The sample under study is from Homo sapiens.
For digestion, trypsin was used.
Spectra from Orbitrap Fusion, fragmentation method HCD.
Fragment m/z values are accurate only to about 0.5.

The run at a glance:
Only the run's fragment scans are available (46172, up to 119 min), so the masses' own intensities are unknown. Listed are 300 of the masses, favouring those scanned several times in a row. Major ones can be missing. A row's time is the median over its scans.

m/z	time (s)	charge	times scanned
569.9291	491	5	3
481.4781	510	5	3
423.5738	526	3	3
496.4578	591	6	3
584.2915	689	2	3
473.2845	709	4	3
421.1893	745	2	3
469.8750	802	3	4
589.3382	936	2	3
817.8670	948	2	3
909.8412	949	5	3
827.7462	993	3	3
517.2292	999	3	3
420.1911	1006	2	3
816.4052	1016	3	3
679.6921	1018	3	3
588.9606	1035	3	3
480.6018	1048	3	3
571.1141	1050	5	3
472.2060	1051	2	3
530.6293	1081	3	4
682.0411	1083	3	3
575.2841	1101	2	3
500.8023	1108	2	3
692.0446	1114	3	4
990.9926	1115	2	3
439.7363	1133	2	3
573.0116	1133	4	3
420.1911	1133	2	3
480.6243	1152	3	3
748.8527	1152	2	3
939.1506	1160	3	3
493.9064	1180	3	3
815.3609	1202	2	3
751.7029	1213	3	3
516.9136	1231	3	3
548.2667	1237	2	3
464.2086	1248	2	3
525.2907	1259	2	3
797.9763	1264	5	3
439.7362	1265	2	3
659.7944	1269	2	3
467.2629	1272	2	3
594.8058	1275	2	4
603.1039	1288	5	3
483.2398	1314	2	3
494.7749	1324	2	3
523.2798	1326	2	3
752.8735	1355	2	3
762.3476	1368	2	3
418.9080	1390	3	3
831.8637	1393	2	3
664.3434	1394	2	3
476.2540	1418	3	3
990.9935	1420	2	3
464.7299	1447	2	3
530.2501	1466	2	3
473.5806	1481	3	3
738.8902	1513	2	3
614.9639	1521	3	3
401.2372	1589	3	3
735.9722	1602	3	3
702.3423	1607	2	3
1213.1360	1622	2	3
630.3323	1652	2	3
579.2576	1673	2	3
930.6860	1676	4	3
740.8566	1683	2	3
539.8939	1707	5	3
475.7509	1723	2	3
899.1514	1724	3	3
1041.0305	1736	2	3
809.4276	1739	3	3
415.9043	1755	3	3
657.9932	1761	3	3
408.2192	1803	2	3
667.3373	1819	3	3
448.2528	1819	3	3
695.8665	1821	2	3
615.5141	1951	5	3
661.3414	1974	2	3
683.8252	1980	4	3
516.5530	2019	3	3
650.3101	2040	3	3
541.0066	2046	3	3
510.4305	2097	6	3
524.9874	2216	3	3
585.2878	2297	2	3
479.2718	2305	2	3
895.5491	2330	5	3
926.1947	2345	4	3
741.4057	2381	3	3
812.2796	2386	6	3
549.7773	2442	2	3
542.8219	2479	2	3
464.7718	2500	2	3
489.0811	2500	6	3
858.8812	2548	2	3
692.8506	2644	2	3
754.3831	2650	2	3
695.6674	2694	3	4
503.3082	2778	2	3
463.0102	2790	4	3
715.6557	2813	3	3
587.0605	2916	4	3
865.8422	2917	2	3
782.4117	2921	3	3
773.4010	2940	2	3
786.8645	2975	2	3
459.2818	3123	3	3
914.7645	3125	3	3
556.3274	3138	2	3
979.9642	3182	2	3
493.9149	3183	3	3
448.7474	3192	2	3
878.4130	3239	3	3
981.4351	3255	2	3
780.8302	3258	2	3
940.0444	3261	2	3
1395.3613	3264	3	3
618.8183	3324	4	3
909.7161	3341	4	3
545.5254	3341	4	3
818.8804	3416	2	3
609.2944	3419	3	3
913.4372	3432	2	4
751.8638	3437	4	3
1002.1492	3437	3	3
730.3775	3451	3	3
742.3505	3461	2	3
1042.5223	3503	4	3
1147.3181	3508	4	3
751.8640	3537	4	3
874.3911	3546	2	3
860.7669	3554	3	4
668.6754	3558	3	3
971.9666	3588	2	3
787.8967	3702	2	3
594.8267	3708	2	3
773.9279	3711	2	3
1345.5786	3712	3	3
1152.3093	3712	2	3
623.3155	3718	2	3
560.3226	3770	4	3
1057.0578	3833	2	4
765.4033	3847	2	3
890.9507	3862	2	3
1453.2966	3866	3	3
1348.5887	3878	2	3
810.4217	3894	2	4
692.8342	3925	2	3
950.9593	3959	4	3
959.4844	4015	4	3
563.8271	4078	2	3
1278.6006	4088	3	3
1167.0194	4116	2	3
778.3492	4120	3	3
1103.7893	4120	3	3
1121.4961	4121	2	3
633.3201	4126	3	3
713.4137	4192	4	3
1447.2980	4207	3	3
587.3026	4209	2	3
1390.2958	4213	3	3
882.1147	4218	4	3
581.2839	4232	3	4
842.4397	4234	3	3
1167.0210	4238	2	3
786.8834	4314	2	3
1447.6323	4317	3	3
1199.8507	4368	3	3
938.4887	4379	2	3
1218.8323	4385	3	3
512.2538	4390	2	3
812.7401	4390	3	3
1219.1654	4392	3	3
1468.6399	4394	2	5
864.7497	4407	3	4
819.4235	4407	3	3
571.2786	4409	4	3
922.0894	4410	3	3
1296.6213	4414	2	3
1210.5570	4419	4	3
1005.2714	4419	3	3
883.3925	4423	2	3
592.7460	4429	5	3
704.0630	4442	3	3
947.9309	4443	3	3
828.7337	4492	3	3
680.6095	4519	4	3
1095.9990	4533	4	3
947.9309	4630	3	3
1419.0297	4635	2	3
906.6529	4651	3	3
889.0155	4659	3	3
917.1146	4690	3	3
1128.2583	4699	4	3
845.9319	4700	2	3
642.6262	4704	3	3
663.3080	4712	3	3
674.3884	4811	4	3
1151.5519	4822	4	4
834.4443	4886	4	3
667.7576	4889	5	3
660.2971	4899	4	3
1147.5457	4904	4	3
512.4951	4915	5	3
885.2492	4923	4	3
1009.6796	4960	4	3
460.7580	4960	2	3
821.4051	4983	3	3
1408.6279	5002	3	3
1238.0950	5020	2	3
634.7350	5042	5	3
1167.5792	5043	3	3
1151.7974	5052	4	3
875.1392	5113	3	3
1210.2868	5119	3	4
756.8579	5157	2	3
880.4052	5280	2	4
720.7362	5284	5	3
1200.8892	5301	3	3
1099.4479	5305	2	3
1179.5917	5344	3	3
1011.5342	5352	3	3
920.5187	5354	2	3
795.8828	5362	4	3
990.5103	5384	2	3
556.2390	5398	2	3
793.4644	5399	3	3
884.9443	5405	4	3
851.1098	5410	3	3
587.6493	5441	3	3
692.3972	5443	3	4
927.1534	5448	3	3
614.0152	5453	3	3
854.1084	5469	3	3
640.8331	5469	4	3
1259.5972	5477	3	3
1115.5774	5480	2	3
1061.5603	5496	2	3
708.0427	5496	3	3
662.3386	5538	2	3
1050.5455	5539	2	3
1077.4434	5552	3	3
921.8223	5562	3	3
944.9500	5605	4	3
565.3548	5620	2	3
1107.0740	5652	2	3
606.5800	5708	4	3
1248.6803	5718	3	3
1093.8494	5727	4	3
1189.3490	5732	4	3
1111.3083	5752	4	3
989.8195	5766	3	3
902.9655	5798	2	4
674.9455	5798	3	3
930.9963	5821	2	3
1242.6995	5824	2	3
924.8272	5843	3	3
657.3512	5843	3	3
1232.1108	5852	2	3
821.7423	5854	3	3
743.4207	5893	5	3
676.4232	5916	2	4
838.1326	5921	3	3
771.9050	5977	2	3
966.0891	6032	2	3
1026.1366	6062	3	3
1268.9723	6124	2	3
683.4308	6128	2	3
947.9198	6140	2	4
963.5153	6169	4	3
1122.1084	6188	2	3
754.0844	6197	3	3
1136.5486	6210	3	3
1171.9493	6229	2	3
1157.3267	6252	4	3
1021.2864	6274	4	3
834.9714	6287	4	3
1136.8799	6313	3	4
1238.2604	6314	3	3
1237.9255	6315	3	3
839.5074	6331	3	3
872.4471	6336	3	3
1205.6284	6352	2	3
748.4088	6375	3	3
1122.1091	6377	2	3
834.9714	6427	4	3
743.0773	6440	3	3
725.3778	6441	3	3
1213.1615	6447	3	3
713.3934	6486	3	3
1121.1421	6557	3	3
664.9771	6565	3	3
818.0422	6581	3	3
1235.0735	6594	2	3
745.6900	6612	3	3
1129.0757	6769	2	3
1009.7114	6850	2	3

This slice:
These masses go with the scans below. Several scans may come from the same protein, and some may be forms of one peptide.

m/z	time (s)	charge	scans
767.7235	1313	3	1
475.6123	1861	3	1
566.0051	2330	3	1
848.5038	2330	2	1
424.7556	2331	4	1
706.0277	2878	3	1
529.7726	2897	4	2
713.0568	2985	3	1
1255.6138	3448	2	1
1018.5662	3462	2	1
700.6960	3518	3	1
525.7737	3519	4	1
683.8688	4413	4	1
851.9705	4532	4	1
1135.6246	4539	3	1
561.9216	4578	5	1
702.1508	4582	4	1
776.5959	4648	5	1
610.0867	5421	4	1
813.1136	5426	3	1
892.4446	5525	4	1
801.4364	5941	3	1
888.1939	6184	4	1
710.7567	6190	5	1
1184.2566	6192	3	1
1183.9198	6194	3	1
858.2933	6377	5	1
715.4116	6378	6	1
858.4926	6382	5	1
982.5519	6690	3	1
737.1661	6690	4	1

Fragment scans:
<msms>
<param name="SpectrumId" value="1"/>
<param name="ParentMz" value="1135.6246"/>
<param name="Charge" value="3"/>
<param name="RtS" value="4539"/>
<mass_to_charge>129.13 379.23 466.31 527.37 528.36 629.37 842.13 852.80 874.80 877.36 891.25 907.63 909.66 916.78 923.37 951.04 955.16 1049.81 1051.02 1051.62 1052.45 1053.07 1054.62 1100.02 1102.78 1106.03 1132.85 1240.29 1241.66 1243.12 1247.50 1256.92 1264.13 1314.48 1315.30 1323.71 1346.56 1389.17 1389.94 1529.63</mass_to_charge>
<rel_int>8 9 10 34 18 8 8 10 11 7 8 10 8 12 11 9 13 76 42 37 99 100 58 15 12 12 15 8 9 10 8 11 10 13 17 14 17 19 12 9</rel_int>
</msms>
Fragment annotation: 527.37 = y5, 1054.62 = y10, 1323.71 = y13 +GLV, 1240.29 = y23^2+, 1389.17 = y26^2+ +SPL, 1529.63 = y29^2+ +PAI, 1052.45 = y30^3+ +P, 629.37 = b6, 1241.66 = b12, 129.13 = y1-H2O
Call: YSPPAISPLVSEKQVEVKEGLVPVSEDPVAIK
Estimated probability: 0.60
From: Ubiquitin carboxyl-terminal hydrolase 10 (USP10, Q14694), if the peptide is right

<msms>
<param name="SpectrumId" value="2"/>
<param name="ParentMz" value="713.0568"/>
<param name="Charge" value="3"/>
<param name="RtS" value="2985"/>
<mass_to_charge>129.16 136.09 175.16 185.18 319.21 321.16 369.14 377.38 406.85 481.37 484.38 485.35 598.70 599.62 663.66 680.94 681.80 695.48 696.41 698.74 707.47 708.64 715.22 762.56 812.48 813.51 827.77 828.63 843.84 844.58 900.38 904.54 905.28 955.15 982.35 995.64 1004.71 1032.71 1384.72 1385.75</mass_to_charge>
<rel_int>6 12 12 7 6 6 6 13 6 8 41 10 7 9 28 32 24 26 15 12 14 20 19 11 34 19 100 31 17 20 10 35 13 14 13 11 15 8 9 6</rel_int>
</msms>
Fragment annotation: 175.16 = y1 +R, 715.22 = y5, 812.48 = y6 +P, 406.85 = y6^2+, 1384.72 = y12, 827.77 = y14^2+ +IR, 369.14 = b3 +IVR, 484.38 = b4 +D, 377.38 = b6^2+ +IR, 598.70 = b11^2+, 663.66 = b12^2+ +E, 843.84 = b15^2+ +PTY, 900.38 = b16^2+ +I, 982.35 = b17^2+ +Y, 321.16 = y2-NH3, 1032.71 = b10-NH3, 707.47 = p-H2O^3+, 136.09 = imm. Y, 485.35 = b4 13C, 813.51 = y6 13C, 1385.75 = y12 13C
Call: IVRDIRPGAAFEPTYIYR
Estimated probability: 0.99
From: Ubiquitin carboxyl-terminal hydrolase 10 (USP10, Q14694)

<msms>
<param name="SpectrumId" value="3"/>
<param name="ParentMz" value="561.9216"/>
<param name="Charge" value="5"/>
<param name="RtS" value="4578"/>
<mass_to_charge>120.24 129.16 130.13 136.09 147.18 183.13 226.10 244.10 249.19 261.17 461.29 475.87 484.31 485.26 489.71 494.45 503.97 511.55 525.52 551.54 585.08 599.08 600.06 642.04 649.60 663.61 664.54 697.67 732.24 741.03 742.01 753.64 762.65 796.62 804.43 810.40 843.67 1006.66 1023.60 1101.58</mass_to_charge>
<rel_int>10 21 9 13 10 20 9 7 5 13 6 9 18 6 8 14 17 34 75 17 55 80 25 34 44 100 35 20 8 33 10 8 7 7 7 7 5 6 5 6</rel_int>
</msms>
Against scan 2, the neutral mass is about 668.42 Da heavier. Recurring here: that scan's b4, b11^2+ and b12^2+. Moved by the same mass, divided by the ion's charge: that scan's y1 to 843.67 (y7 here), y6^2+ to 741.03 (y12^2+ here).
Fragment annotation: 147.18 = y1 +K, 261.17 = y2 +N, 461.29 = y4 +TV, 843.67 = y7 +RLL, 1006.66 = y8 +Y, 503.97 = y8^2+, 642.04 = y10^2+ +YI, 741.03 = y12^2+ +PT, 494.45 = y12^3+, 484.31 = b4, 489.71 = b9^2+, 525.52 = b10^2+ +A, 599.08 = b11^2+ +F, 663.61 = b12^2+ +E, 762.65 = b14^2+ +PT, 129.16 = y1-H2O, 244.10 = y2-NH3, 1101.58 = y9-H2O, 796.62 = y13-H2O^2+, 732.24 = y12-H2O^2+ or y12-NH3^2+, 120.24 = imm. F, 136.09 = imm. Y, 485.26 = b4 13C
Call: IVRDIRPGAAFEPTYIYRLLTVNK
Estimated probability: 0.99
From: Ubiquitin carboxyl-terminal hydrolase 10 (USP10, Q14694)

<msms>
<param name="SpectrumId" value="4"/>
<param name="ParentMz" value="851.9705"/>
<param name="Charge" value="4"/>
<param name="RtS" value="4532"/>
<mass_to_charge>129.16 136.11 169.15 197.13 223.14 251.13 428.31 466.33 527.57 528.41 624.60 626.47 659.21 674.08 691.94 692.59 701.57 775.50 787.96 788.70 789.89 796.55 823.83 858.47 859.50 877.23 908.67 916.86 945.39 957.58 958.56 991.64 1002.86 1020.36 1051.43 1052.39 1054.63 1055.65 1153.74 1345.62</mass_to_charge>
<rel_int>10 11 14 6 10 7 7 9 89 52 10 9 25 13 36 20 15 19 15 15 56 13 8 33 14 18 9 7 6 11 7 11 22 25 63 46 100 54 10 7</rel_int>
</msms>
Fragment annotation: 527.57 = y5, 858.47 = y8 +SED, 957.58 = y9 +V, 1054.63 = y10 +P, 1153.74 = y11 +V, 1345.62 = y25^2+, 251.13 = b2 +YS, 129.16 = y1-H2O, 945.39 = y18-H2O^2+, 428.31 = b4-NH3, 908.67 = b9-H2O, 223.14 = a2, 136.11 = imm. Y, 859.50 = y8 13C, 958.56 = y9 13C, 1055.65 = y10 13C
Call: YSPPAISPLVSEKQVEVKEGLVPVSEDPVAIK
Estimated probability: 0.90
From: Ubiquitin carboxyl-terminal hydrolase 10 (USP10, Q14694)

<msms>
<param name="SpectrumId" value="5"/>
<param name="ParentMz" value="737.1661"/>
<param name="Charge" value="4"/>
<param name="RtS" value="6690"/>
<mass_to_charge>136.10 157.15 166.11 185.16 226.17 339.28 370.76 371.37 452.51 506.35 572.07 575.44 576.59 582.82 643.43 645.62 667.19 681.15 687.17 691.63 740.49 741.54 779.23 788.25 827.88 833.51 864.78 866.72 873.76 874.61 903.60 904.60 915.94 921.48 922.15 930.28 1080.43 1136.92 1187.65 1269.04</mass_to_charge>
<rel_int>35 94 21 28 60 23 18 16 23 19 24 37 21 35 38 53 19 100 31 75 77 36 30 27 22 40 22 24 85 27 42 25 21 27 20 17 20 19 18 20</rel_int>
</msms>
Fragment annotation: 166.11 = y1 +F, 506.35 = y4 +KLV, 643.43 = y5 +H, 740.49 = y6 +P, 370.76 = y6^2+, 452.51 = y7^2+ +Y, 1187.65 = y10 +NGI, 1269.04 = y22^2+, 921.48 = y24^3+ +PQ, 185.16 = b2 +AI, 157.15 = a2, 903.60 = y7 or y16^2+, 136.10 = imm. Y, 741.54 = y6 13C
Call: AIPQLQGYLRSVFALTNGIYPHKLVF
Estimated probability: 0.90
From: Large ribosomal subunit protein eL6 (RPL6, Q02878)

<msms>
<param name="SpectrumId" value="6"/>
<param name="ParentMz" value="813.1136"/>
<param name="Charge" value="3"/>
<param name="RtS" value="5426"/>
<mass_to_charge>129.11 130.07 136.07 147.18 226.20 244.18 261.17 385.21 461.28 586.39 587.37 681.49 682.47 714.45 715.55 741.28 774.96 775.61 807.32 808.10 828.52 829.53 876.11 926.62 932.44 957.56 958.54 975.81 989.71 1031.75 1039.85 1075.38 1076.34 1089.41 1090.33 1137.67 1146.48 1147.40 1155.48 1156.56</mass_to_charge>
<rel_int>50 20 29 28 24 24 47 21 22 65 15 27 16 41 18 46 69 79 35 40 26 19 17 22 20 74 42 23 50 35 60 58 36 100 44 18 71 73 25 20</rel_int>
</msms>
Against scan 3, this peptide measures about 368.25 Da lighter. Shared peaks include scan 3's y1, y2, y4 and y12^2+.
Fragment annotation: 147.18 = y1 +K, 261.17 = y2 +N, 461.28 = y4 +TV, 741.28 = y12^2+, 586.39 = y14^3+ +FE, 774.96 = y20^3+, 385.21 = b3 +DIR, 681.49 = b7, 828.52 = b8 +F, 957.56 = b9 +E, 876.11 = b15^2+, 932.44 = b16^2+ +L, 1039.85 = b18^2+ +LT, 1089.41 = b19^2+ +V, 1146.48 = b20^2+ +N, 129.11 = y1-H2O, 244.18 = y2-NH3, 807.32 = p-H2O^3+, 136.07 = imm. Y, 958.54 = b9 13C
Call: DIRPGAAFEPTYIYRLLTVNK
Estimated probability: 0.99
From: Ubiquitin carboxyl-terminal hydrolase 10 (USP10, Q14694)

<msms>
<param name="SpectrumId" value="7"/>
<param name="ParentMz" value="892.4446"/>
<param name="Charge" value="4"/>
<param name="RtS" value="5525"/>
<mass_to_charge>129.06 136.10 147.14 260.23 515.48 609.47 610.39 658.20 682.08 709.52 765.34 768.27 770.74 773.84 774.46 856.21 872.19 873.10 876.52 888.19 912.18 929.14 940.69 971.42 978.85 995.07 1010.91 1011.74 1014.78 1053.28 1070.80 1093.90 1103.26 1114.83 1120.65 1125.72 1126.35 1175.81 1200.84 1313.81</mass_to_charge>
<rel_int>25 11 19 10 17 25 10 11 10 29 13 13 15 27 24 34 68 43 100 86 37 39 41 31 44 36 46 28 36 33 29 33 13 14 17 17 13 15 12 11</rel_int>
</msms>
Fragment annotation: 147.14 = y1 +K, 260.23 = y2 +L, 515.48 = y8^2+, 1313.81 = y11 +NGL, 770.74 = y13^2+ +IL, 872.19 = y15^2+ +GF, 929.14 = y16^2+ +L, 1010.91 = y17^2+ +Y, 978.85 = y25^3+, 1093.90 = y28^3+ +SEK, 609.47 = b11^2+, 709.52 = b13^2+ +AE, 773.84 = b14^2+ +E, 912.18 = b16^2+ +YL, 940.69 = b17^2+ +G, 1070.80 = b19^2+ +FI, 1103.26 = b29^3+, 129.06 = y1-H2O, 136.10 = imm. Y
Call: SSLSEKGRQEDAEEYLGFILNGLHEEM[Oxidation]LNLK with an M+1 precursor
Estimated probability: 0.85
From: Ubiquitin carboxyl-terminal hydrolase 10 (USP10, Q14694)

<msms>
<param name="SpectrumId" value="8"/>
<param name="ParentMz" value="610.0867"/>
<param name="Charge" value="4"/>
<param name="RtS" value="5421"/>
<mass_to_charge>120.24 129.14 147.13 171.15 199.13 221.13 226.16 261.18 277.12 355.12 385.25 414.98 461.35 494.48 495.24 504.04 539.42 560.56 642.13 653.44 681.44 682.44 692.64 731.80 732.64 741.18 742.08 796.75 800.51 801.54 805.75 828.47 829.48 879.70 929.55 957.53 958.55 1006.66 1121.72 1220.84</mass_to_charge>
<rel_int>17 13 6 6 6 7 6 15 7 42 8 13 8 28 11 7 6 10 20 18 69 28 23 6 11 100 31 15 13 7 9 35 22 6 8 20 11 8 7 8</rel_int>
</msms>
Same neutral mass as scan 6, in a different charge state and at about the same time. The peaks in common include that scan's b3, b7, b8, b9, y1, y2, y4 and y12^2+.
Fragment annotation: 147.13 = y1 +K, 261.18 = y2 +N, 461.35 = y4 +TV, 1006.66 = y8, 504.04 = y8^2+, 560.56 = y9^2+ +I, 642.13 = y10^2+ +Y, 692.64 = y11^2+ +T, 741.18 = y12^2+ +P, 494.48 = y12^3+, 805.75 = y13^2+ +E, 385.25 = b3 +DIR, 539.42 = b5 +PG, 681.44 = b7 +AA, 828.47 = b8 +F, 414.98 = b8^2+, 957.53 = b9 +E, 129.14 = y1-H2O, 653.44 = a7, 800.51 = a8, 929.55 = a9, 120.24 = imm. F, 682.44 = b7 13C, 829.48 = b8 13C, 958.55 = b9 13C
Call: DIRPGAAFEPTYIYRLLTVNK
Estimated probability: 0.99
From: Ubiquitin carboxyl-terminal hydrolase 10 (USP10, Q14694)

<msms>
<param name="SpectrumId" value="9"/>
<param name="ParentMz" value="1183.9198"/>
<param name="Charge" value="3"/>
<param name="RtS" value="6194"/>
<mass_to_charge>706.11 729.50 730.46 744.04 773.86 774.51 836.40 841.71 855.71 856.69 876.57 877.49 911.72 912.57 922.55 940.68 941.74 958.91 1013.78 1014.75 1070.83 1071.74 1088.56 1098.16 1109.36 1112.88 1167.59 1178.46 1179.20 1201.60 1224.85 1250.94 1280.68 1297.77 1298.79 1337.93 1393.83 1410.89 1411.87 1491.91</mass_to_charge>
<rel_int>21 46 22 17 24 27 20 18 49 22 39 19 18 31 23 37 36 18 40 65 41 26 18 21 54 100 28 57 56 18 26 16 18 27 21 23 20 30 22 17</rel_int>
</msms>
Fragment annotation: 876.57 = y7, 1013.78 = y8 +H, 1297.77 = y11 +NGL, 1410.89 = y12 +L, 836.40 = y14^2+ +FI, 1167.59 = y20^2+, 1224.85 = y21^2+ +D, 1088.56 = y28^3+, 773.86 = b14^2+, 855.71 = b15^2+ +Y, 940.68 = b17^2+ +LG, 1070.83 = b19^2+ +FI, 1337.93 = b24^2+, 706.11 = y12^2+ or y18-H2O^3+, 877.49 = y7 13C, 1298.79 = y11 13C, 1411.87 = y12 13C
Call: SSLSEKGRQEDAEEYLGFILNGLHEEMLNLK
Estimated probability: 0.90
From: Ubiquitin carboxyl-terminal hydrolase 10 (USP10, Q14694)

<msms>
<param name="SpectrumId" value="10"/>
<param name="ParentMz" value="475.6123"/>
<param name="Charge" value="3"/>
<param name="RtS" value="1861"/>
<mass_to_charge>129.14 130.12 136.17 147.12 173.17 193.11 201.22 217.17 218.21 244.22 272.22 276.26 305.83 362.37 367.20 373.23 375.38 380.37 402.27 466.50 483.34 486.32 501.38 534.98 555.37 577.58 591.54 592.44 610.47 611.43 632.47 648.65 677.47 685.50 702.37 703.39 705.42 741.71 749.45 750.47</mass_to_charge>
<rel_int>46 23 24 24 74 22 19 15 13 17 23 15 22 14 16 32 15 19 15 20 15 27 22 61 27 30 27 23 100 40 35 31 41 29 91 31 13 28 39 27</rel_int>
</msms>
Fragment annotation: 147.12 = y1 +K, 244.22 = y2 +P, 610.47 = y5 +PRI, 305.83 = y5^2+, 362.37 = y6^2+ +L, 373.23 = b3 +RTD, 486.32 = b4 +I, 702.37 = b6 +SE, 534.98 = b9^2+ +LPR, 591.54 = b10^2+ +I, 555.37 = b5-H2O, 129.14 = a1 or y1-H2O, 611.43 = y5 13C, 703.39 = b6 13C
Call: RTDISELPRIPK
Estimated probability: 0.99
From: PHD and RING finger domain-containing protein 1 (PHRF1, Q9P1Y6)

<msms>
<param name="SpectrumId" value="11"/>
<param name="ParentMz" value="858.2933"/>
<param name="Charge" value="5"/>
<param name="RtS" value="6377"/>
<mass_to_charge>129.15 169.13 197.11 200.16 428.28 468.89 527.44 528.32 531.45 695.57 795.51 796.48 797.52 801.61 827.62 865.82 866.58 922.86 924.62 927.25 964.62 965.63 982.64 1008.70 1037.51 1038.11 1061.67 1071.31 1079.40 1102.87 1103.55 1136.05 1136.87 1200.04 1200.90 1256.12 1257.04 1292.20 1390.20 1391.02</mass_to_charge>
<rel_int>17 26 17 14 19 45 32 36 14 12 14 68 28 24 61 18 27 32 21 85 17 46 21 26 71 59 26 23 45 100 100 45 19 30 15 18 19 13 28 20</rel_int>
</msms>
Fragment annotation: 796.48 = y7, 924.62 = y8 +K, 1061.67 = y9 +H, 801.61 = y14^2+, 922.86 = y16^2+ +LE, 1079.40 = y19^2+ +AEL, 1200.04 = y21^2+ +KI, 1256.12 = y22^2+ +I, 1292.20 = y23^2+ +A, 1390.20 = y25^2+ +PV, 927.25 = y25^3+, 1037.51 = y28^3+ +SED, 1102.87 = y30^3+ +PV, 982.64 = b9, 964.62 = b9-H2O, 200.16 = a2, 428.28 = a4, 531.45 = y9^2+ or b10-H2O^2+, 965.63 = y26^3+ or b9-NH3, 1136.05 = y20^2+ or y31^3+, 797.52 = y7 13C
Call: QVEVKEGLVPVSEDPVAIKIAELLENVTLIHKPVSLQPR
Estimated probability: 0.90
From: Ubiquitin carboxyl-terminal hydrolase 10 (USP10, Q14694)

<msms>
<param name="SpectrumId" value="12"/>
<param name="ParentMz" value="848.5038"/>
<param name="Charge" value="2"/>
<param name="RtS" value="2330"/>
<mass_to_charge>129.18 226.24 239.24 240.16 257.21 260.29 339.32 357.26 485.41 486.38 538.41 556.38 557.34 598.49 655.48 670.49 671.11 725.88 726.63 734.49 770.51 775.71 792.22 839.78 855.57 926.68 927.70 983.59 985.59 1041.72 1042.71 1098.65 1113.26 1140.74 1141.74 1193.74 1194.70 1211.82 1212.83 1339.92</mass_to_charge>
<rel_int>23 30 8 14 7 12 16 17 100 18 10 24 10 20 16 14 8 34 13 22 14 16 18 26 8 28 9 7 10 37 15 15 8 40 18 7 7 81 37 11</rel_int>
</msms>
Fragment annotation: 260.29 = y2 +IK, 485.41 = y4 +PK, 598.49 = y5 +L, 926.68 = y8 +SQI, 1041.72 = y9 +D, 1140.74 = y10 +V, 1211.82 = y11 +A, 1339.92 = y12 +K, 670.49 = y12^2+, 734.49 = y13^2+ +Q, 792.22 = y14^2+ +D, 357.26 = b3 +IDQ, 556.38 = b5 +KA, 655.48 = b6 +V, 770.51 = b7 +D, 985.59 = b9 +SQ, 1098.65 = b10 +I, 775.71 = b14^2+, 129.18 = y1-H2O, 339.32 = b3-H2O, 538.41 = b5-H2O, 486.38 = y4 13C, 557.34 = b5 13C, 927.70 = y8 13C, 1042.71 = y9 13C, 1141.74 = y10 13C, 1212.83 = y11 13C
Call: IDQKAVDSQILPKIK
Estimated probability: 0.99
From: Large ribosomal subunit protein eL6 (RPL6, Q02878)

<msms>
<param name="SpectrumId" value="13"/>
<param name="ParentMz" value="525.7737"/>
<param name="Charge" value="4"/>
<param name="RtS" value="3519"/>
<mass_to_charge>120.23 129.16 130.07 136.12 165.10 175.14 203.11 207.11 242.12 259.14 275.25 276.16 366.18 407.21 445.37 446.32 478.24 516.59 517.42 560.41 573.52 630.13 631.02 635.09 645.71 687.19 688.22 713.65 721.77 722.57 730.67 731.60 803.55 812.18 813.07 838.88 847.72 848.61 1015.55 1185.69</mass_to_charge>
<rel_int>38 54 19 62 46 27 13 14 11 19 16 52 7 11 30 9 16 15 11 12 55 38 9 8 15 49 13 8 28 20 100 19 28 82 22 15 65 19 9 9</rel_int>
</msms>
Fragment annotation: 275.25 = y2 +KK, 445.37 = y4 +GL, 560.41 = y5 +D, 516.59 = y9^2+, 573.52 = y10^2+ +L, 630.13 = y11^2+ +L, 687.19 = y12^2+ +N, 730.67 = y13^2+ +S, 812.18 = y14^2+ +Y, 847.72 = y15^2+ +A, 276.16 = b2 +FQ, 407.21 = b3 +M, 478.24 = b4 +A, 129.16 = y1-H2O, 1015.55 = y9-NH3, 259.14 = b2-NH3, 120.23 = imm. F, 136.12 = imm. Y, 446.32 = y4 13C
Call: FQMAYSNLLRANMDGLKK
Estimated probability: 0.99
From: Signal recognition particle 14 kDa protein (SRP14, P37108)

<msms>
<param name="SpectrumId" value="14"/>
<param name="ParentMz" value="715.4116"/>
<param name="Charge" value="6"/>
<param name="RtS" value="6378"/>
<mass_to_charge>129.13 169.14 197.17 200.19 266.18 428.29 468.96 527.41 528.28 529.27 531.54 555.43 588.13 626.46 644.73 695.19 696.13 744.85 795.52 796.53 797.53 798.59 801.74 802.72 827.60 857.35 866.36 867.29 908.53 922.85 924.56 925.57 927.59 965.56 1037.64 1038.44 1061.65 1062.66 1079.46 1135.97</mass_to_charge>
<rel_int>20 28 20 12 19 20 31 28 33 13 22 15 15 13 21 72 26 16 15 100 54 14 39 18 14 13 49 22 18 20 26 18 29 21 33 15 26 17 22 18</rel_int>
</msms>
Same neutral mass as scan 11, at another charge and at about the same time. Recurring here: that scan's y7, y8, y9, y14^2+, y16^2+ and y28^3+.
Fragment annotation: 796.53 = y7, 924.56 = y8 +K, 1061.65 = y9 +H, 588.13 = y10^2+ +I, 644.73 = y11^2+ +L, 695.19 = y12^2+ +T, 801.74 = y14^2+ +NV, 922.85 = y16^2+ +LE, 1037.64 = y28^3+, 200.19 = a2, 428.29 = a4, 531.54 = y9^2+ or b10-H2O^2+, 866.36 = y15^2+ or b8-NH3, 965.56 = b9-NH3 or y26^3+, 1079.46 = y19^2+ or b10, 1135.97 = y20^2+ or y31^3+, 797.53 = y7 13C, 925.57 = y8 13C, 1062.66 = y9 13C
Call: QVEVKEGLVPVSEDPVAIKIAELLENVTLIHKPVSLQPR
Estimated probability: 0.90
From: Ubiquitin carboxyl-terminal hydrolase 10 (USP10, Q14694)

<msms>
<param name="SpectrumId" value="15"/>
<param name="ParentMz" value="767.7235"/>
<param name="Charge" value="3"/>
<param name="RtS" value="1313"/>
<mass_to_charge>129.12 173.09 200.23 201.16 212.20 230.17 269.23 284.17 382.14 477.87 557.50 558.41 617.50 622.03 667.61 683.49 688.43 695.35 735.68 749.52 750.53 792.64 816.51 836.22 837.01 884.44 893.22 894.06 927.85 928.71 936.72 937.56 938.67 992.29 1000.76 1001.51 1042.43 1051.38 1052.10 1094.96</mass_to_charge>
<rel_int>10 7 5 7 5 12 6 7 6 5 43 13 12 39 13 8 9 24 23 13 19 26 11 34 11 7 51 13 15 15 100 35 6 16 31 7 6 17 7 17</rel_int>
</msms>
Fragment annotation: 617.50 = y7, 688.43 = y8 +A, 557.50 = y12^2+, 622.03 = y13^2+ +E, 735.68 = y15^2+ +NI, 792.64 = y16^2+ +N, 836.22 = y17^2+ +S, 893.22 = y18^2+ +N, 936.72 = y19^2+ +S, 1000.76 = y20^2+ +Q, 667.61 = y20^3+, 1051.38 = y21^2+ +T, 1094.96 = y22^2+ +S, 201.16 = b2 +LS, 284.17 = b3-H2O, 173.09 = a2, 695.35 = y21-H2O^3+ or y21-NH3^3+
Call: LSTQSNSNNIEPARTAGGSGLAR
Estimated probability: 0.99
From: E3 ubiquitin-protein ligase TRIP12 (TRIP12, Q14669)

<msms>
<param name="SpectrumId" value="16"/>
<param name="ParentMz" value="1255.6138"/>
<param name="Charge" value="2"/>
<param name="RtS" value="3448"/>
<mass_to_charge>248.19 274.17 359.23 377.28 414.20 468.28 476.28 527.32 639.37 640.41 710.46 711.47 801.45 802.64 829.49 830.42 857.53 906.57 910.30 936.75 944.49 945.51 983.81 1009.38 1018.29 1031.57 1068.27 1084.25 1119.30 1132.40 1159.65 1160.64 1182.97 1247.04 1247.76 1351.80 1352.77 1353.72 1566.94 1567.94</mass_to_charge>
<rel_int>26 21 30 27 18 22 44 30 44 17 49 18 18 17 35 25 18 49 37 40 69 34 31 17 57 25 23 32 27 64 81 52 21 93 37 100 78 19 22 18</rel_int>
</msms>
Fragment annotation: 248.19 = y2 +TK, 377.28 = y3 +E, 476.28 = y4 +V, 639.37 = y5 +Y, 710.46 = y6 +A, 906.57 = y8 +PV, 1351.80 = y13, 1566.94 = y15 +SK, 910.30 = y17^2+ +HD, 983.81 = y18^2+ +F, 1119.30 = y21^2+ +ASL, 274.17 = b2 +SW, 829.49 = b7, 944.49 = b8 +D, 1031.57 = b9 +S, 1159.65 = b10 +K, 936.75 = b18^2+, 1018.29 = b19^2+ +Y, 1182.97 = b22^2+ +VET, 359.23 = y3-H2O, 414.20 = b4-H2O, 527.32 = b5-H2O, 801.45 = a7, 1247.04 = p-H2O^2+, 640.41 = y5 13C, 711.47 = y6 13C, 945.51 = b8 13C, 1160.64 = b10 13C, 1352.77 = y13 13C, 1567.94 = y15 13C
Call: SWASLFHDSKPSSSSPVAYVETK
Estimated probability: 0.99
From: Ubiquitin carboxyl-terminal hydrolase 10 (USP10, Q14694)

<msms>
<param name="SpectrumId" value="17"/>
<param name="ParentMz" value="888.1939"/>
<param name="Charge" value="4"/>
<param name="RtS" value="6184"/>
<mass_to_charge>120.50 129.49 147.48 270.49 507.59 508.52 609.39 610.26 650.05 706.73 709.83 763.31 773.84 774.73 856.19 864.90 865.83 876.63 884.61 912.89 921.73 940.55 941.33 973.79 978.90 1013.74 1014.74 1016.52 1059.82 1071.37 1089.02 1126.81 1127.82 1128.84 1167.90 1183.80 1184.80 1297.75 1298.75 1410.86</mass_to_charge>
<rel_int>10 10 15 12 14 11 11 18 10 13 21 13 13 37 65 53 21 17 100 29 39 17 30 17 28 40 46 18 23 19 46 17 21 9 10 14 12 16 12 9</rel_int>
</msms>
Same neutral mass as scan 9, in a different charge state and at about the same time. Recurring here: scan 9's b17^2+, y7, y8, y11 and y12.
Fragment annotation: 876.63 = y7, 1013.74 = y8 +H, 507.59 = y8^2+, 1126.81 = y9 +L, 1183.80 = y10 +G, 1297.75 = y11 +N, 1410.86 = y12 +L, 864.90 = y15^2+ +GFI, 609.39 = b11^2+, 709.83 = b13^2+ +AE, 940.55 = b17^2+, 973.79 = b9 or y25^3+, 1184.80 = y10 13C, 1298.75 = y11 13C
Call: SSLSEKGRQEDAEEYLGFILNGLHEEMLNLK
Estimated probability: 0.99
From: Ubiquitin carboxyl-terminal hydrolase 10 (USP10, Q14694)

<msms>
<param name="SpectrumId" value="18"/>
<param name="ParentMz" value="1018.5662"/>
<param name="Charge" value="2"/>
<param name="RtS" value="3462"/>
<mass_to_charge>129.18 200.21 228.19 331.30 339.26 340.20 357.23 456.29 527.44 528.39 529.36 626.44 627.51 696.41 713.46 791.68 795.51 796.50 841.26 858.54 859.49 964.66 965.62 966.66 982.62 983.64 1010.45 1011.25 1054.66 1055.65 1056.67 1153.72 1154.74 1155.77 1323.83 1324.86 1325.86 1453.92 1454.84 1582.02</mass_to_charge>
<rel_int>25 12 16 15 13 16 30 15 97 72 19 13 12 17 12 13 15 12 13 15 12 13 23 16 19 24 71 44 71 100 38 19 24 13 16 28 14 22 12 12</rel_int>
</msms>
Against scan 4, this peptide measures about 1368.74 Da lighter. Shared peaks include scan 4's y5, y8, y10 and y11.
Fragment annotation: 331.30 = y3 +AIK, 527.44 = y5 +PV, 858.54 = y8 +SED, 1054.66 = y10 +PV, 1153.72 = y11 +V, 1323.83 = y13 +GL, 228.19 = b2 +QV, 357.23 = b3 +E, 456.29 = b4 +V, 713.46 = b6 +KE, 982.62 = b9 +GLV, 129.18 = y1-H2O, 339.26 = b3-H2O, 340.20 = b3-NH3, 696.41 = b6-NH3, 964.66 = b9-H2O, 965.62 = b9-NH3, 200.21 = a2, 1010.45 = p-NH3^2+, 966.66 = b9-NH3 13C
Call: QVEVKEGLVPVSEDPVAIK
Estimated probability: 0.99
From: Ubiquitin carboxyl-terminal hydrolase 10 (USP10, Q14694)

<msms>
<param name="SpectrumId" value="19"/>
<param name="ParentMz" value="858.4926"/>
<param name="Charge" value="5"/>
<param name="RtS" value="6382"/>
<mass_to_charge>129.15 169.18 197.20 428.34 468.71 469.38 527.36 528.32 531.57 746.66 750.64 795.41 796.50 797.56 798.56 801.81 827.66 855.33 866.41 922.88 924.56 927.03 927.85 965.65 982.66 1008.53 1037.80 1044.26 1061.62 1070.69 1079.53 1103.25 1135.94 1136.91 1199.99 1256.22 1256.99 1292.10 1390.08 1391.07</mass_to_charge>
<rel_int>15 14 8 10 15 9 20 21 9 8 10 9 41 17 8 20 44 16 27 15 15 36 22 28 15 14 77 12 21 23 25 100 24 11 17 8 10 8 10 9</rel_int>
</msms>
Fragment annotation: 796.50 = y7, 924.56 = y8 +K, 1061.62 = y9 +H, 1199.99 = y21^2+, 1256.22 = y22^2+ +I, 1292.10 = y23^2+ +A, 1390.08 = y25^2+ +PV, 927.03 = y25^3+, 1008.53 = y27^3+ +ED, 982.66 = b9, 1079.53 = b10 +P, 746.66 = b14-H2O^2+, 428.34 = a4, 531.57 = y9^2+ or b10-H2O^2+, 866.41 = b8-NH3 or y15^2+, 1135.94 = y20^2+ or y31^3+, 797.56 = y7 13C
Call: QVEVKEGLVPVSEDPVAIKIAELLENVTLIHKPVSLQPR with an M+1 precursor
Estimated probability: 0.60
Competing matches: QVEVKEGLVPVSEDPVAIKIAELLEN[Deamidated]VTLIHKPVSLQPR - 0.25
From: Ubiquitin carboxyl-terminal hydrolase 10 (USP10, Q14694)

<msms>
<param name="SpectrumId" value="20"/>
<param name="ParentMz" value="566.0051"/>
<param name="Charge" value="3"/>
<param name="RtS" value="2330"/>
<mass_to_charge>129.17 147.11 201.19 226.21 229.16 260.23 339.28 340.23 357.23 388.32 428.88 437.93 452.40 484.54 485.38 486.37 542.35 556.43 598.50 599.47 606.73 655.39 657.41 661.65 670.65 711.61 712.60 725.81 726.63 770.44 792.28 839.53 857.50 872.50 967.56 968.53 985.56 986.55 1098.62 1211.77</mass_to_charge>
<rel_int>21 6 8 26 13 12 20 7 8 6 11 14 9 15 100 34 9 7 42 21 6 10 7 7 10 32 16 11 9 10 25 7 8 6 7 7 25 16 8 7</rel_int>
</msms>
Same neutral mass as scan 12, in a different charge state and at about the same time. Recurring here: scan 12's b7, b9, b10, y2, y4, y5, y12^2+ and y14^2+.
Fragment annotation: 147.11 = y1 +K, 260.23 = y2 +I, 388.32 = y3 +K, 485.38 = y4 +P, 598.50 = y5 +L, 711.61 = y6 +I, 670.65 = y12^2+, 792.28 = y14^2+ +DQ, 229.16 = b2 +ID, 357.23 = b3 +Q, 556.43 = b5 +KA, 655.39 = b6 +V, 770.44 = b7 +D, 857.50 = b8 +S, 985.56 = b9 +Q, 1098.62 = b10 +I, 129.17 = y1-H2O, 661.65 = y12-H2O^2+, 339.28 = b3-H2O, 967.56 = b9-H2O, 968.53 = b9-NH3, 201.19 = a2, 486.37 = y4 13C, 599.47 = y5 13C, 712.60 = y6 13C, 986.55 = b9 13C
Call: IDQKAVDSQILPKIK
Estimated probability: 0.99
From: Large ribosomal subunit protein eL6 (RPL6, Q02878)

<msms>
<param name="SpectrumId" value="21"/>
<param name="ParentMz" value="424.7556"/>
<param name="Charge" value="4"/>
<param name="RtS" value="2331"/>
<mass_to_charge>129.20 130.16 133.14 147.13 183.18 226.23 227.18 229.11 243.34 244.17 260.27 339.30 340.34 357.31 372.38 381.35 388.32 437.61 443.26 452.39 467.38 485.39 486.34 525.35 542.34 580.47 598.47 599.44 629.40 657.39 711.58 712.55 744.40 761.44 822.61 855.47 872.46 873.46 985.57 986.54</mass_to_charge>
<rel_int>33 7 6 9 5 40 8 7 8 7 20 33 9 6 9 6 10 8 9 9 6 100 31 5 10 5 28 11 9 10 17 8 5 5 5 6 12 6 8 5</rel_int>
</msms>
The same neutral mass as scan 20, in a different charge state and at about the same time. Recurring here: scan 20's b3, b9, y1, y2, y3, y4, y5 and y6.
Fragment annotation: 147.13 = y1 +K, 260.27 = y2 +I, 388.32 = y3 +K, 485.39 = y4 +P, 598.47 = y5 +L, 711.58 = y6 +I, 229.11 = b2 +ID, 357.31 = b3 +Q, 985.57 = b9, 129.20 = y1-H2O, 580.47 = y5-H2O, 822.61 = y7-NH3, 339.30 = b3-H2O, 243.34 = b4^2+ or y4^2+, 486.34 = y4 13C, 599.44 = y5 13C, 712.55 = y6 13C, 986.54 = b9 13C
Call: IDQKAVDSQILPKIK
Estimated probability: 0.99
From: Large ribosomal subunit protein eL6 (RPL6, Q02878)

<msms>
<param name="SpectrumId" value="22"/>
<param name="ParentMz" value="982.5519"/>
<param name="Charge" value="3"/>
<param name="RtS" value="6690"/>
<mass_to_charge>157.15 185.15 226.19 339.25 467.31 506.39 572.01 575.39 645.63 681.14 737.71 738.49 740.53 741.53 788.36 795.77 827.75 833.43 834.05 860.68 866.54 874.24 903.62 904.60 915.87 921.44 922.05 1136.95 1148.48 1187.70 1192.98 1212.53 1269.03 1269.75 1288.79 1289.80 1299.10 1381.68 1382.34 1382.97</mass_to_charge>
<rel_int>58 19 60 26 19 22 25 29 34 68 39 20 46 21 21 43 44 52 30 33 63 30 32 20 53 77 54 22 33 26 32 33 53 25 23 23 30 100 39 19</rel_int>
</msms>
The same neutral mass as scan 5, at another charge and at about the same time. The peaks in common include scan 5's b2, y4, y6, y10, y22^2+ and y24^3+.
Fragment annotation: 506.39 = y4, 740.53 = y6 +PH, 1187.70 = y10, 1288.79 = y11 +T, 1148.48 = y20^2+, 1212.53 = y21^2+ +Q, 1269.03 = y22^2+ +L, 921.44 = y24^3+ +PQ, 185.15 = b2 +AI, 737.71 = b13^2+, 157.15 = a2, 903.62 = y7 or y16^2+, 1381.68 = y24^2+ or b25-H2O^2+, 741.53 = y6 13C
Call: AIPQLQGYLRSVFALTNGIYPHKLVF
Estimated probability: 0.90
From: Large ribosomal subunit protein eL6 (RPL6, Q02878)

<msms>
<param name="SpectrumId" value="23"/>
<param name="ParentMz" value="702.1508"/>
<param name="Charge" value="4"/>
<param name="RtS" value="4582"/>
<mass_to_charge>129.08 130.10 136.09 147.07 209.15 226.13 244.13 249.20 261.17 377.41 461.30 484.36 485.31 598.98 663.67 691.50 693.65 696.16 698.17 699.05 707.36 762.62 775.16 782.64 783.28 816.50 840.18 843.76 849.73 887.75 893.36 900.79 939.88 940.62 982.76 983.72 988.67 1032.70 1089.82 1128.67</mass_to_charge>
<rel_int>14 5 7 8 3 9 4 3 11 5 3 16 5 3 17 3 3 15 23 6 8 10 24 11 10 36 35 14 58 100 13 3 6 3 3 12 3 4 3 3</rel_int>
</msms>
The same neutral mass as scan 3, at another charge and at about the same time. Recurring here: scan 3's b4, b11^2+, b12^2+, b14^2+, y1, y2 and y4.
Fragment annotation: 147.07 = y1 +K, 261.17 = y2 +N, 461.30 = y4 +TV, 775.16 = y20^3+, 484.36 = b4, 377.41 = b6^2+ +IR, 598.98 = b11^2+, 663.67 = b12^2+ +E, 762.62 = b14^2+ +PT, 900.79 = b16^2+ +YI, 707.36 = b18^3+ +YR, 782.64 = b20^3+ +LL, 816.50 = b21^3+ +T, 129.08 = y1-H2O, 244.13 = y2-NH3, 988.67 = y8-H2O, 1032.70 = b10-NH3, 843.76 = y7 or b15^2+, 136.09 = imm. Y, 485.31 = b4 13C
Call: IVRDIRPGAAFEPTYIYRLLTVNK
Estimated probability: 0.99
From: Ubiquitin carboxyl-terminal hydrolase 10 (USP10, Q14694)

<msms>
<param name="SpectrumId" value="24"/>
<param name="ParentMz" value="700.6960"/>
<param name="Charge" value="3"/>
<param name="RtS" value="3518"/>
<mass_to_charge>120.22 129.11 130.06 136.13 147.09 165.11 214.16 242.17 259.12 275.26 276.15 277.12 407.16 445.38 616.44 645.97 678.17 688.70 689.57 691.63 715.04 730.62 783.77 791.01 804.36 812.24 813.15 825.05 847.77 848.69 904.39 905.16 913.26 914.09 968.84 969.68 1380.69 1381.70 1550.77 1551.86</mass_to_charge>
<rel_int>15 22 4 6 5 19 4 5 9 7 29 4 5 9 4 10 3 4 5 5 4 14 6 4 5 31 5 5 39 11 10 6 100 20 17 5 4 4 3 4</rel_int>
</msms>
The same neutral mass as scan 13, in a different charge state and at about the same time. Shared peaks include that scan's b2, b3, y2, y4, y13^2+, y14^2+ and y15^2+.
Fragment annotation: 147.09 = y1 +K, 275.26 = y2 +K, 445.38 = y4 +GL, 730.62 = y13^2+, 812.24 = y14^2+ +Y, 847.77 = y15^2+ +A, 276.15 = b2 +FQ, 407.16 = b3 +M, 129.11 = y1-H2O, 259.12 = b2-NH3, 913.26 = y16^2+ or b16^2+, 120.22 = imm. F, 136.13 = imm. Y
Call: FQMAYSNLLRANMDGLKK
Estimated probability: 0.90
From: Signal recognition particle 14 kDa protein (SRP14, P37108)

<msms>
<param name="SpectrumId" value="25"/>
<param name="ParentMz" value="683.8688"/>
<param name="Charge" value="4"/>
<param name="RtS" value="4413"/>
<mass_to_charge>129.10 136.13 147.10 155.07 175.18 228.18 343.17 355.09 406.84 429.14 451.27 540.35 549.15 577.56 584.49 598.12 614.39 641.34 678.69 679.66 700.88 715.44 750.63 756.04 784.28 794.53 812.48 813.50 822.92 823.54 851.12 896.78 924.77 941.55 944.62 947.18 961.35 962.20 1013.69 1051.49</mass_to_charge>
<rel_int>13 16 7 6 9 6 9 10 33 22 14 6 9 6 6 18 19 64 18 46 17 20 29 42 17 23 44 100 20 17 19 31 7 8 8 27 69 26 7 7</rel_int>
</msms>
Against scan 2, this peptide measures about 595.30 Da heavier. Recurring here: scan 2's y1, y5, y6 and y6^2+. Shifted by that mass, divided by the ion's charge: scan 2's b11^2+ to 896.78 (b17^2+ here), b12^2+ to 961.35 (b18^2+ here).
Fragment annotation: 175.18 = y1 +R, 451.27 = y3 +IY, 614.39 = y4 +Y, 715.44 = y5 +T, 812.48 = y6 +P, 406.84 = y6^2+, 941.55 = y7 +E, 756.04 = y19^3+, 813.50 = y21^3+ +GD, 851.12 = y22^3+ +L, 355.09 = b7^2+, 540.35 = b10^2+ +VRD, 822.92 = b16^2+, 549.15 = b16^3+, 896.78 = b17^2+ +F, 598.12 = b17^3+, 961.35 = b18^2+ +E, 641.34 = b18^3+, 584.49 = y15-H2O^3+, 155.07 = a2, 794.53 = y6-H2O or y20^3+, 679.66 = p-H2O^4+, 136.13 = imm. Y
Call: [Gln->pyro-Glu]-QALGDKIVRDIRPGAAFEPTYIYR
Estimated probability: 0.99
From: Ubiquitin carboxyl-terminal hydrolase 10 (USP10, Q14694)

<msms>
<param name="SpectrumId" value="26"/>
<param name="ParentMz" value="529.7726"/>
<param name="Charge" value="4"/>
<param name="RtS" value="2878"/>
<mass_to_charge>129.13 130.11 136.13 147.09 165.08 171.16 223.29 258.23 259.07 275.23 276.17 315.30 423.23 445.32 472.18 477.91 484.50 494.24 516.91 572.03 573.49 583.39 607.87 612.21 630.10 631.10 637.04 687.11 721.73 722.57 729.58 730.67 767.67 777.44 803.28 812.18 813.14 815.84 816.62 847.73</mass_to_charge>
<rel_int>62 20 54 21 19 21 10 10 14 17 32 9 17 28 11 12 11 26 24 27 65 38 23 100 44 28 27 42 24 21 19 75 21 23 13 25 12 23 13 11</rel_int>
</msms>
Relative to scan 24, this peptide measures about 16.00 Da heavier. Shared peaks include that scan's b2, y1, y2, y4, y13^2+, y14^2+ and y15^2+. Shifted by that mass: scan 24's b3 to 423.23.
Fragment annotation: 147.09 = y1 +K, 275.23 = y2 +K, 445.32 = y4 +GL, 223.29 = y4^2+, 516.91 = y9^2+, 573.49 = y10^2+ +L, 630.10 = y11^2+ +L, 687.11 = y12^2+ +N, 730.67 = y13^2+ +S, 812.18 = y14^2+ +Y, 847.73 = y15^2+ +A, 276.17 = b2 +FQ, 423.23 = b3 +M[Oxidation], 494.24 = b4 +A, 129.13 = y1-H2O, 259.07 = b2-NH3, 258.23 = y2-NH3 or b2-H2O, 136.13 = imm. Y
Call: FQM[Oxidation]AYSNLLRANMDGLKK
Estimated probability: 0.99
From: Signal recognition particle 14 kDa protein (SRP14, P37108)

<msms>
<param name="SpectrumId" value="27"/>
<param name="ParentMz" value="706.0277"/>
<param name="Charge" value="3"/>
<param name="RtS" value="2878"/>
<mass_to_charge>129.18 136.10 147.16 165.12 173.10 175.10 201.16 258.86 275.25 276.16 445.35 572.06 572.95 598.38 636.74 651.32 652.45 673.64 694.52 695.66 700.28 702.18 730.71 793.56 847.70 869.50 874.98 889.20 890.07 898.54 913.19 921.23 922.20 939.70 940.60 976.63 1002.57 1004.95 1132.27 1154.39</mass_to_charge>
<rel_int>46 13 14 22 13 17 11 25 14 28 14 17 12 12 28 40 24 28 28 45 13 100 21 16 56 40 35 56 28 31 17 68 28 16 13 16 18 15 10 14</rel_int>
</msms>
The same neutral mass as scan 26, at another charge and at about the same time. Shared peaks include that scan's b2, y1, y2, y4, y13^2+ and y15^2+.
Fragment annotation: 147.16 = y1 +K, 275.25 = y2 +K, 445.35 = y4 +GL, 730.71 = y13^2+, 847.70 = y15^2+ +AY, 921.23 = y16^2+ +M[Oxidation], 276.16 = b2 +FQ, 129.18 = y1-H2O, 700.28 = p-H2O^3+, 136.10 = imm. Y
Call: FQM[Oxidation]AYSNLLRANMDGLKK
Estimated probability: 0.85
From: Signal recognition particle 14 kDa protein (SRP14, P37108)

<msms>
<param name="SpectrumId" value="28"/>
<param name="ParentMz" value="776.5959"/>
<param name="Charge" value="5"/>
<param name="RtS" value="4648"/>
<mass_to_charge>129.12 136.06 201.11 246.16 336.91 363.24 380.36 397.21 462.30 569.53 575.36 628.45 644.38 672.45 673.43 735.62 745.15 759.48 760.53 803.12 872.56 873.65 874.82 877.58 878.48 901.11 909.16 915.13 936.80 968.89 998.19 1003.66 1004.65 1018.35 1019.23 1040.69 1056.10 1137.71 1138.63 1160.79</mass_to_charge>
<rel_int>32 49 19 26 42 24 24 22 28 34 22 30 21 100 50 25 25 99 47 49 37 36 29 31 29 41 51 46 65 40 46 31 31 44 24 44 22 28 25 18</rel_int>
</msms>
Fragment annotation: 363.24 = y3 +SEK, 462.30 = y4 +V, 575.36 = y5 +L, 672.45 = y6 +P, 336.91 = y6^2+, 759.48 = y7 +S, 380.36 = y7^2+, 872.56 = y8 +I, 1040.69 = y10 +PA, 1137.71 = y11 +P, 569.53 = y11^2+, 1004.65 = y18^2+, 803.12 = b15^2+, 901.11 = b17^2+ +PV, 936.80 = b18^2+ +A, 1018.35 = b19^2+ +Y, 915.13 = b25^3+, 129.12 = y1-H2O, 246.16 = a2, 136.06 = imm. Y, 673.43 = y6 13C, 760.53 = y7 13C, 1138.63 = y11 13C
Call: SWASLFHDSKPSSSSPVAYVETKYSPPAISPLVSEK
Estimated probability: 0.90
From: Ubiquitin carboxyl-terminal hydrolase 10 (USP10, Q14694)

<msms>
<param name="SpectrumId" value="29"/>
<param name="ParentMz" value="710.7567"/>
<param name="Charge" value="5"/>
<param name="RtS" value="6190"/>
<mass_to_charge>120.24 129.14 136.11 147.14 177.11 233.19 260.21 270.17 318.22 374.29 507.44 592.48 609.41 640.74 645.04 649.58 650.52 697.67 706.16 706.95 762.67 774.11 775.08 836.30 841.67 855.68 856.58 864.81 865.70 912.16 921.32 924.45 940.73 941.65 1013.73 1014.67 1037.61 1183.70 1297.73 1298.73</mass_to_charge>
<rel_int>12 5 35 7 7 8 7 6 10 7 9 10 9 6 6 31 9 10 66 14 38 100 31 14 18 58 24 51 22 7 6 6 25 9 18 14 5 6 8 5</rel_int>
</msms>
Same neutral mass as scan 17, at another charge and at about the same time. Shared peaks include that scan's b11^2+, b17^2+, y8^2+, y10, y11 and y15^2+.
Fragment annotation: 374.29 = y3 +NLK, 507.44 = y8^2+, 1183.70 = y10 +GL, 592.48 = y10^2+, 1297.73 = y11 +N, 649.58 = y11^2+, 706.16 = y12^2+ +L, 762.67 = y13^2+ +I, 836.30 = y14^2+ +F, 864.81 = y15^2+ +G, 921.32 = y16^2+ +L, 609.41 = b11^2+, 645.04 = b12^2+ +A, 774.11 = b14^2+ +EE, 855.68 = b15^2+ +Y, 940.73 = b17^2+ +LG, 129.14 = y1-H2O, 270.17 = b3-H2O, 1013.73 = y8 or b18^2+, 120.24 = imm. F, 136.11 = imm. Y, 1298.73 = y11 13C
Call: SSLSEKGRQEDAEEYLGFILNGLHEEMLNLK
Estimated probability: 0.90
From: Ubiquitin carboxyl-terminal hydrolase 10 (USP10, Q14694)

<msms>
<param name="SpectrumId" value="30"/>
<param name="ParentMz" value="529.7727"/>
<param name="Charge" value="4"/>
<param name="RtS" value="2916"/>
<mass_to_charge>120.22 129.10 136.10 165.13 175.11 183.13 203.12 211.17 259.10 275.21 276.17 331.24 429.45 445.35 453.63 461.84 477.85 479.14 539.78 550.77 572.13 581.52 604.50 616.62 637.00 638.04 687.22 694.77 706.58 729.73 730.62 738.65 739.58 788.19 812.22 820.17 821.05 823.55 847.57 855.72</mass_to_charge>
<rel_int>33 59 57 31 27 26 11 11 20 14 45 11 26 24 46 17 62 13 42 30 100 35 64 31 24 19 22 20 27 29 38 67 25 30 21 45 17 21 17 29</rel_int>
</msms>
The same precursor as scan 26. A modification may sit on another residue here, which would move the fragments between the two sites. Shared peaks include scan 26's b2, y2 and y4.
Fragment annotation: 275.21 = y2 +KK, 445.35 = y4 +GL, 581.52 = y10^2+, 694.77 = y12^2+ +NL, 738.65 = y13^2+ +S, 820.17 = y14^2+ +Y, 855.72 = y15^2+ +A, 276.17 = b2 +FQ, 129.10 = y1-H2O, 259.10 = b2-NH3, 120.22 = imm. F, 136.10 = imm. Y
Call: FQMAYSNLLRANM[Oxidation]DGLKK
Estimated probability: 0.98
From: Signal recognition particle 14 kDa protein (SRP14, P37108)

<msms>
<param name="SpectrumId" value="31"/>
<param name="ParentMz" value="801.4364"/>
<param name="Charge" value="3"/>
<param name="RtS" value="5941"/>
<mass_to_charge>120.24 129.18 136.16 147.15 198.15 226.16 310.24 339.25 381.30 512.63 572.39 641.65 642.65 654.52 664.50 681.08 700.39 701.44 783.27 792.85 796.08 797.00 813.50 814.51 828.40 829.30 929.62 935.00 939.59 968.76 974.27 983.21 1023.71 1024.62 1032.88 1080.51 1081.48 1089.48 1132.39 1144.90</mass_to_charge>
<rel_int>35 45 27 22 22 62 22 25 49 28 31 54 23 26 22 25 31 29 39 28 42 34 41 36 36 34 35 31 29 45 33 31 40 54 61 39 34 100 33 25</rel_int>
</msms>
Fragment annotation: 147.15 = y1 +K, 381.30 = y3 +PH, 828.40 = y7, 929.62 = y8 +T, 968.76 = y17^2+, 1032.88 = y18^2+ +Q, 1089.48 = y19^2+ +L, 226.16 = b2 +PQ, 339.25 = b3 +L, 681.08 = b12^2+, 129.18 = y1-H2O, 792.85 = y14-H2O^2+, 939.59 = b8-NH3, 198.15 = a2, 120.24 = imm. F, 136.16 = imm. Y
Call: PQLQGYLRSVFALTNGIYPHK
Estimated probability: 0.90
From: Large ribosomal subunit protein eL6 (RPL6, Q02878)

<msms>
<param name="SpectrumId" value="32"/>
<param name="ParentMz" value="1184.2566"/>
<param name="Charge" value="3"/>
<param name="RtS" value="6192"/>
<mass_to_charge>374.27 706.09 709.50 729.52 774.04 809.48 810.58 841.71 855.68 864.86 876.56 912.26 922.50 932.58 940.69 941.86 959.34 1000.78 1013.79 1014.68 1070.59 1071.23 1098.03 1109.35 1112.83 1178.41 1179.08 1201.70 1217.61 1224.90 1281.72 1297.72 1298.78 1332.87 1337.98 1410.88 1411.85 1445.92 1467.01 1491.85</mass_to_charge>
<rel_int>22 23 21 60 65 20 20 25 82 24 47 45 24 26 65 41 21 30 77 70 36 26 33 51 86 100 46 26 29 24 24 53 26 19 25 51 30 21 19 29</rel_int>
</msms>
Fragment annotation: 374.27 = y3 +NLK, 876.56 = y7, 1297.72 = y11, 1410.88 = y12 +L, 864.86 = y15^2+ +GFI, 1224.90 = y21^2+, 1217.61 = b11, 709.50 = b13^2+ +AE, 774.04 = b14^2+ +E, 855.68 = b15^2+ +Y, 912.26 = b16^2+ +L, 940.69 = b17^2+ +G, 1070.59 = b19^2+ +FI, 1337.98 = b24^2+, 1467.01 = b26^2+ +EE, 729.52 = y6-H2O, 706.09 = y12^2+ or y18-H2O^3+, 1013.79 = y8 or b18^2+, 1298.78 = y11 13C, 1411.85 = y12 13C
Call: SSLSEKGRQEDAEEYLGFILNGLHEEMLNLK with an M+1 precursor
Estimated probability: 0.80
Competing matches: SSLSEKGRQEDAEEYLGFILN[Deamidated]GLHEEMLNLK - 0.05
From: Ubiquitin carboxyl-terminal hydrolase 10 (USP10, Q14694)

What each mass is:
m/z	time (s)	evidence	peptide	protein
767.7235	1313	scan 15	LSTQSNSNNIEPARTAGGSGLAR	TRIP12
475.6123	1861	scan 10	RTDISELPRIPK	PHRF1
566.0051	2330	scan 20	IDQKAVDSQILPKIK	RPL6
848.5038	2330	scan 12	IDQKAVDSQILPKIK	RPL6
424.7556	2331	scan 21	IDQKAVDSQILPKIK	RPL6
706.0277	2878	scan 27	FQM[Oxidation]AYSNLLRANMDGLKK	SRP14
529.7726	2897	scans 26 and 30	FQM[Oxidation]AYSNLLRANMDGLKK	SRP14
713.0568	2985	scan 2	IVRDIRPGAAFEPTYIYR	USP10
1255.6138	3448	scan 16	SWASLFHDSKPSSSSPVAYVETK	USP10
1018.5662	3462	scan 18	QVEVKEGLVPVSEDPVAIK	USP10
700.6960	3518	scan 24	FQMAYSNLLRANMDGLKK	SRP14
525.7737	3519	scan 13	FQMAYSNLLRANMDGLKK	SRP14
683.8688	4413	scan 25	[Gln->pyro-Glu]-QALGDKIVRDIRPGAAFEPTYIYR	USP10
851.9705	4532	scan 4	YSPPAISPLVSEKQVEVKEGLVPVSEDPVAIK	USP10
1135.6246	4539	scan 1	YSPPAISPLVSEKQVEVKEGLVPVSEDPVAIK (uncertain)	USP10, if the peptide is right
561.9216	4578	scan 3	IVRDIRPGAAFEPTYIYRLLTVNK	USP10
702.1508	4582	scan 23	IVRDIRPGAAFEPTYIYRLLTVNK	USP10
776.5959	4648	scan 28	SWASLFHDSKPSSSSPVAYVETKYSPPAISPLVSEK	USP10
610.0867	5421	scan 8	DIRPGAAFEPTYIYRLLTVNK	USP10
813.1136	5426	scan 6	DIRPGAAFEPTYIYRLLTVNK	USP10
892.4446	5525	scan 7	SSLSEKGRQEDAEEYLGFILNGLHEEM[Oxidation]LNLK with an M+1 precursor	USP10
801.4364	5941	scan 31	PQLQGYLRSVFALTNGIYPHK	RPL6
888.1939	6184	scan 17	SSLSEKGRQEDAEEYLGFILNGLHEEMLNLK	USP10
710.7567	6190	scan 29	SSLSEKGRQEDAEEYLGFILNGLHEEMLNLK	USP10
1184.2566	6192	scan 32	SSLSEKGRQEDAEEYLGFILNGLHEEMLNLK with an M+1 precursor (uncertain)	USP10
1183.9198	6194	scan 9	SSLSEKGRQEDAEEYLGFILNGLHEEMLNLK	USP10
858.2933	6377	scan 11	QVEVKEGLVPVSEDPVAIKIAELLENVTLIHKPVSLQPR	USP10
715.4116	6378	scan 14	QVEVKEGLVPVSEDPVAIKIAELLENVTLIHKPVSLQPR	USP10
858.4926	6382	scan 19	QVEVKEGLVPVSEDPVAIKIAELLENVTLIHKPVSLQPR with an M+1 precursor (uncertain)	USP10
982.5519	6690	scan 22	AIPQLQGYLRSVFALTNGIYPHKLVF	RPL6
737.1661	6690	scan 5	AIPQLQGYLRSVFALTNGIYPHKLVF	RPL6

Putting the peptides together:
- Scans 2, 3, 4, 6, 7, 8, 9, 11, 14, 16, 17, 18, 19, 23, 25, 28, 29 and 32: 10 peptides of Ubiquitin carboxyl-terminal hydrolase 10 (USP10, Q14694). These scans cover residues 341-415 and 483-543 of its 798 residues. Scan 1 may belong here too.
- Scans 5, 12, 20, 21, 22 and 31: 3 peptides of Large ribosomal subunit protein eL6 (RPL6, Q02878). These scans cover residues 248-288 of its 288 residues.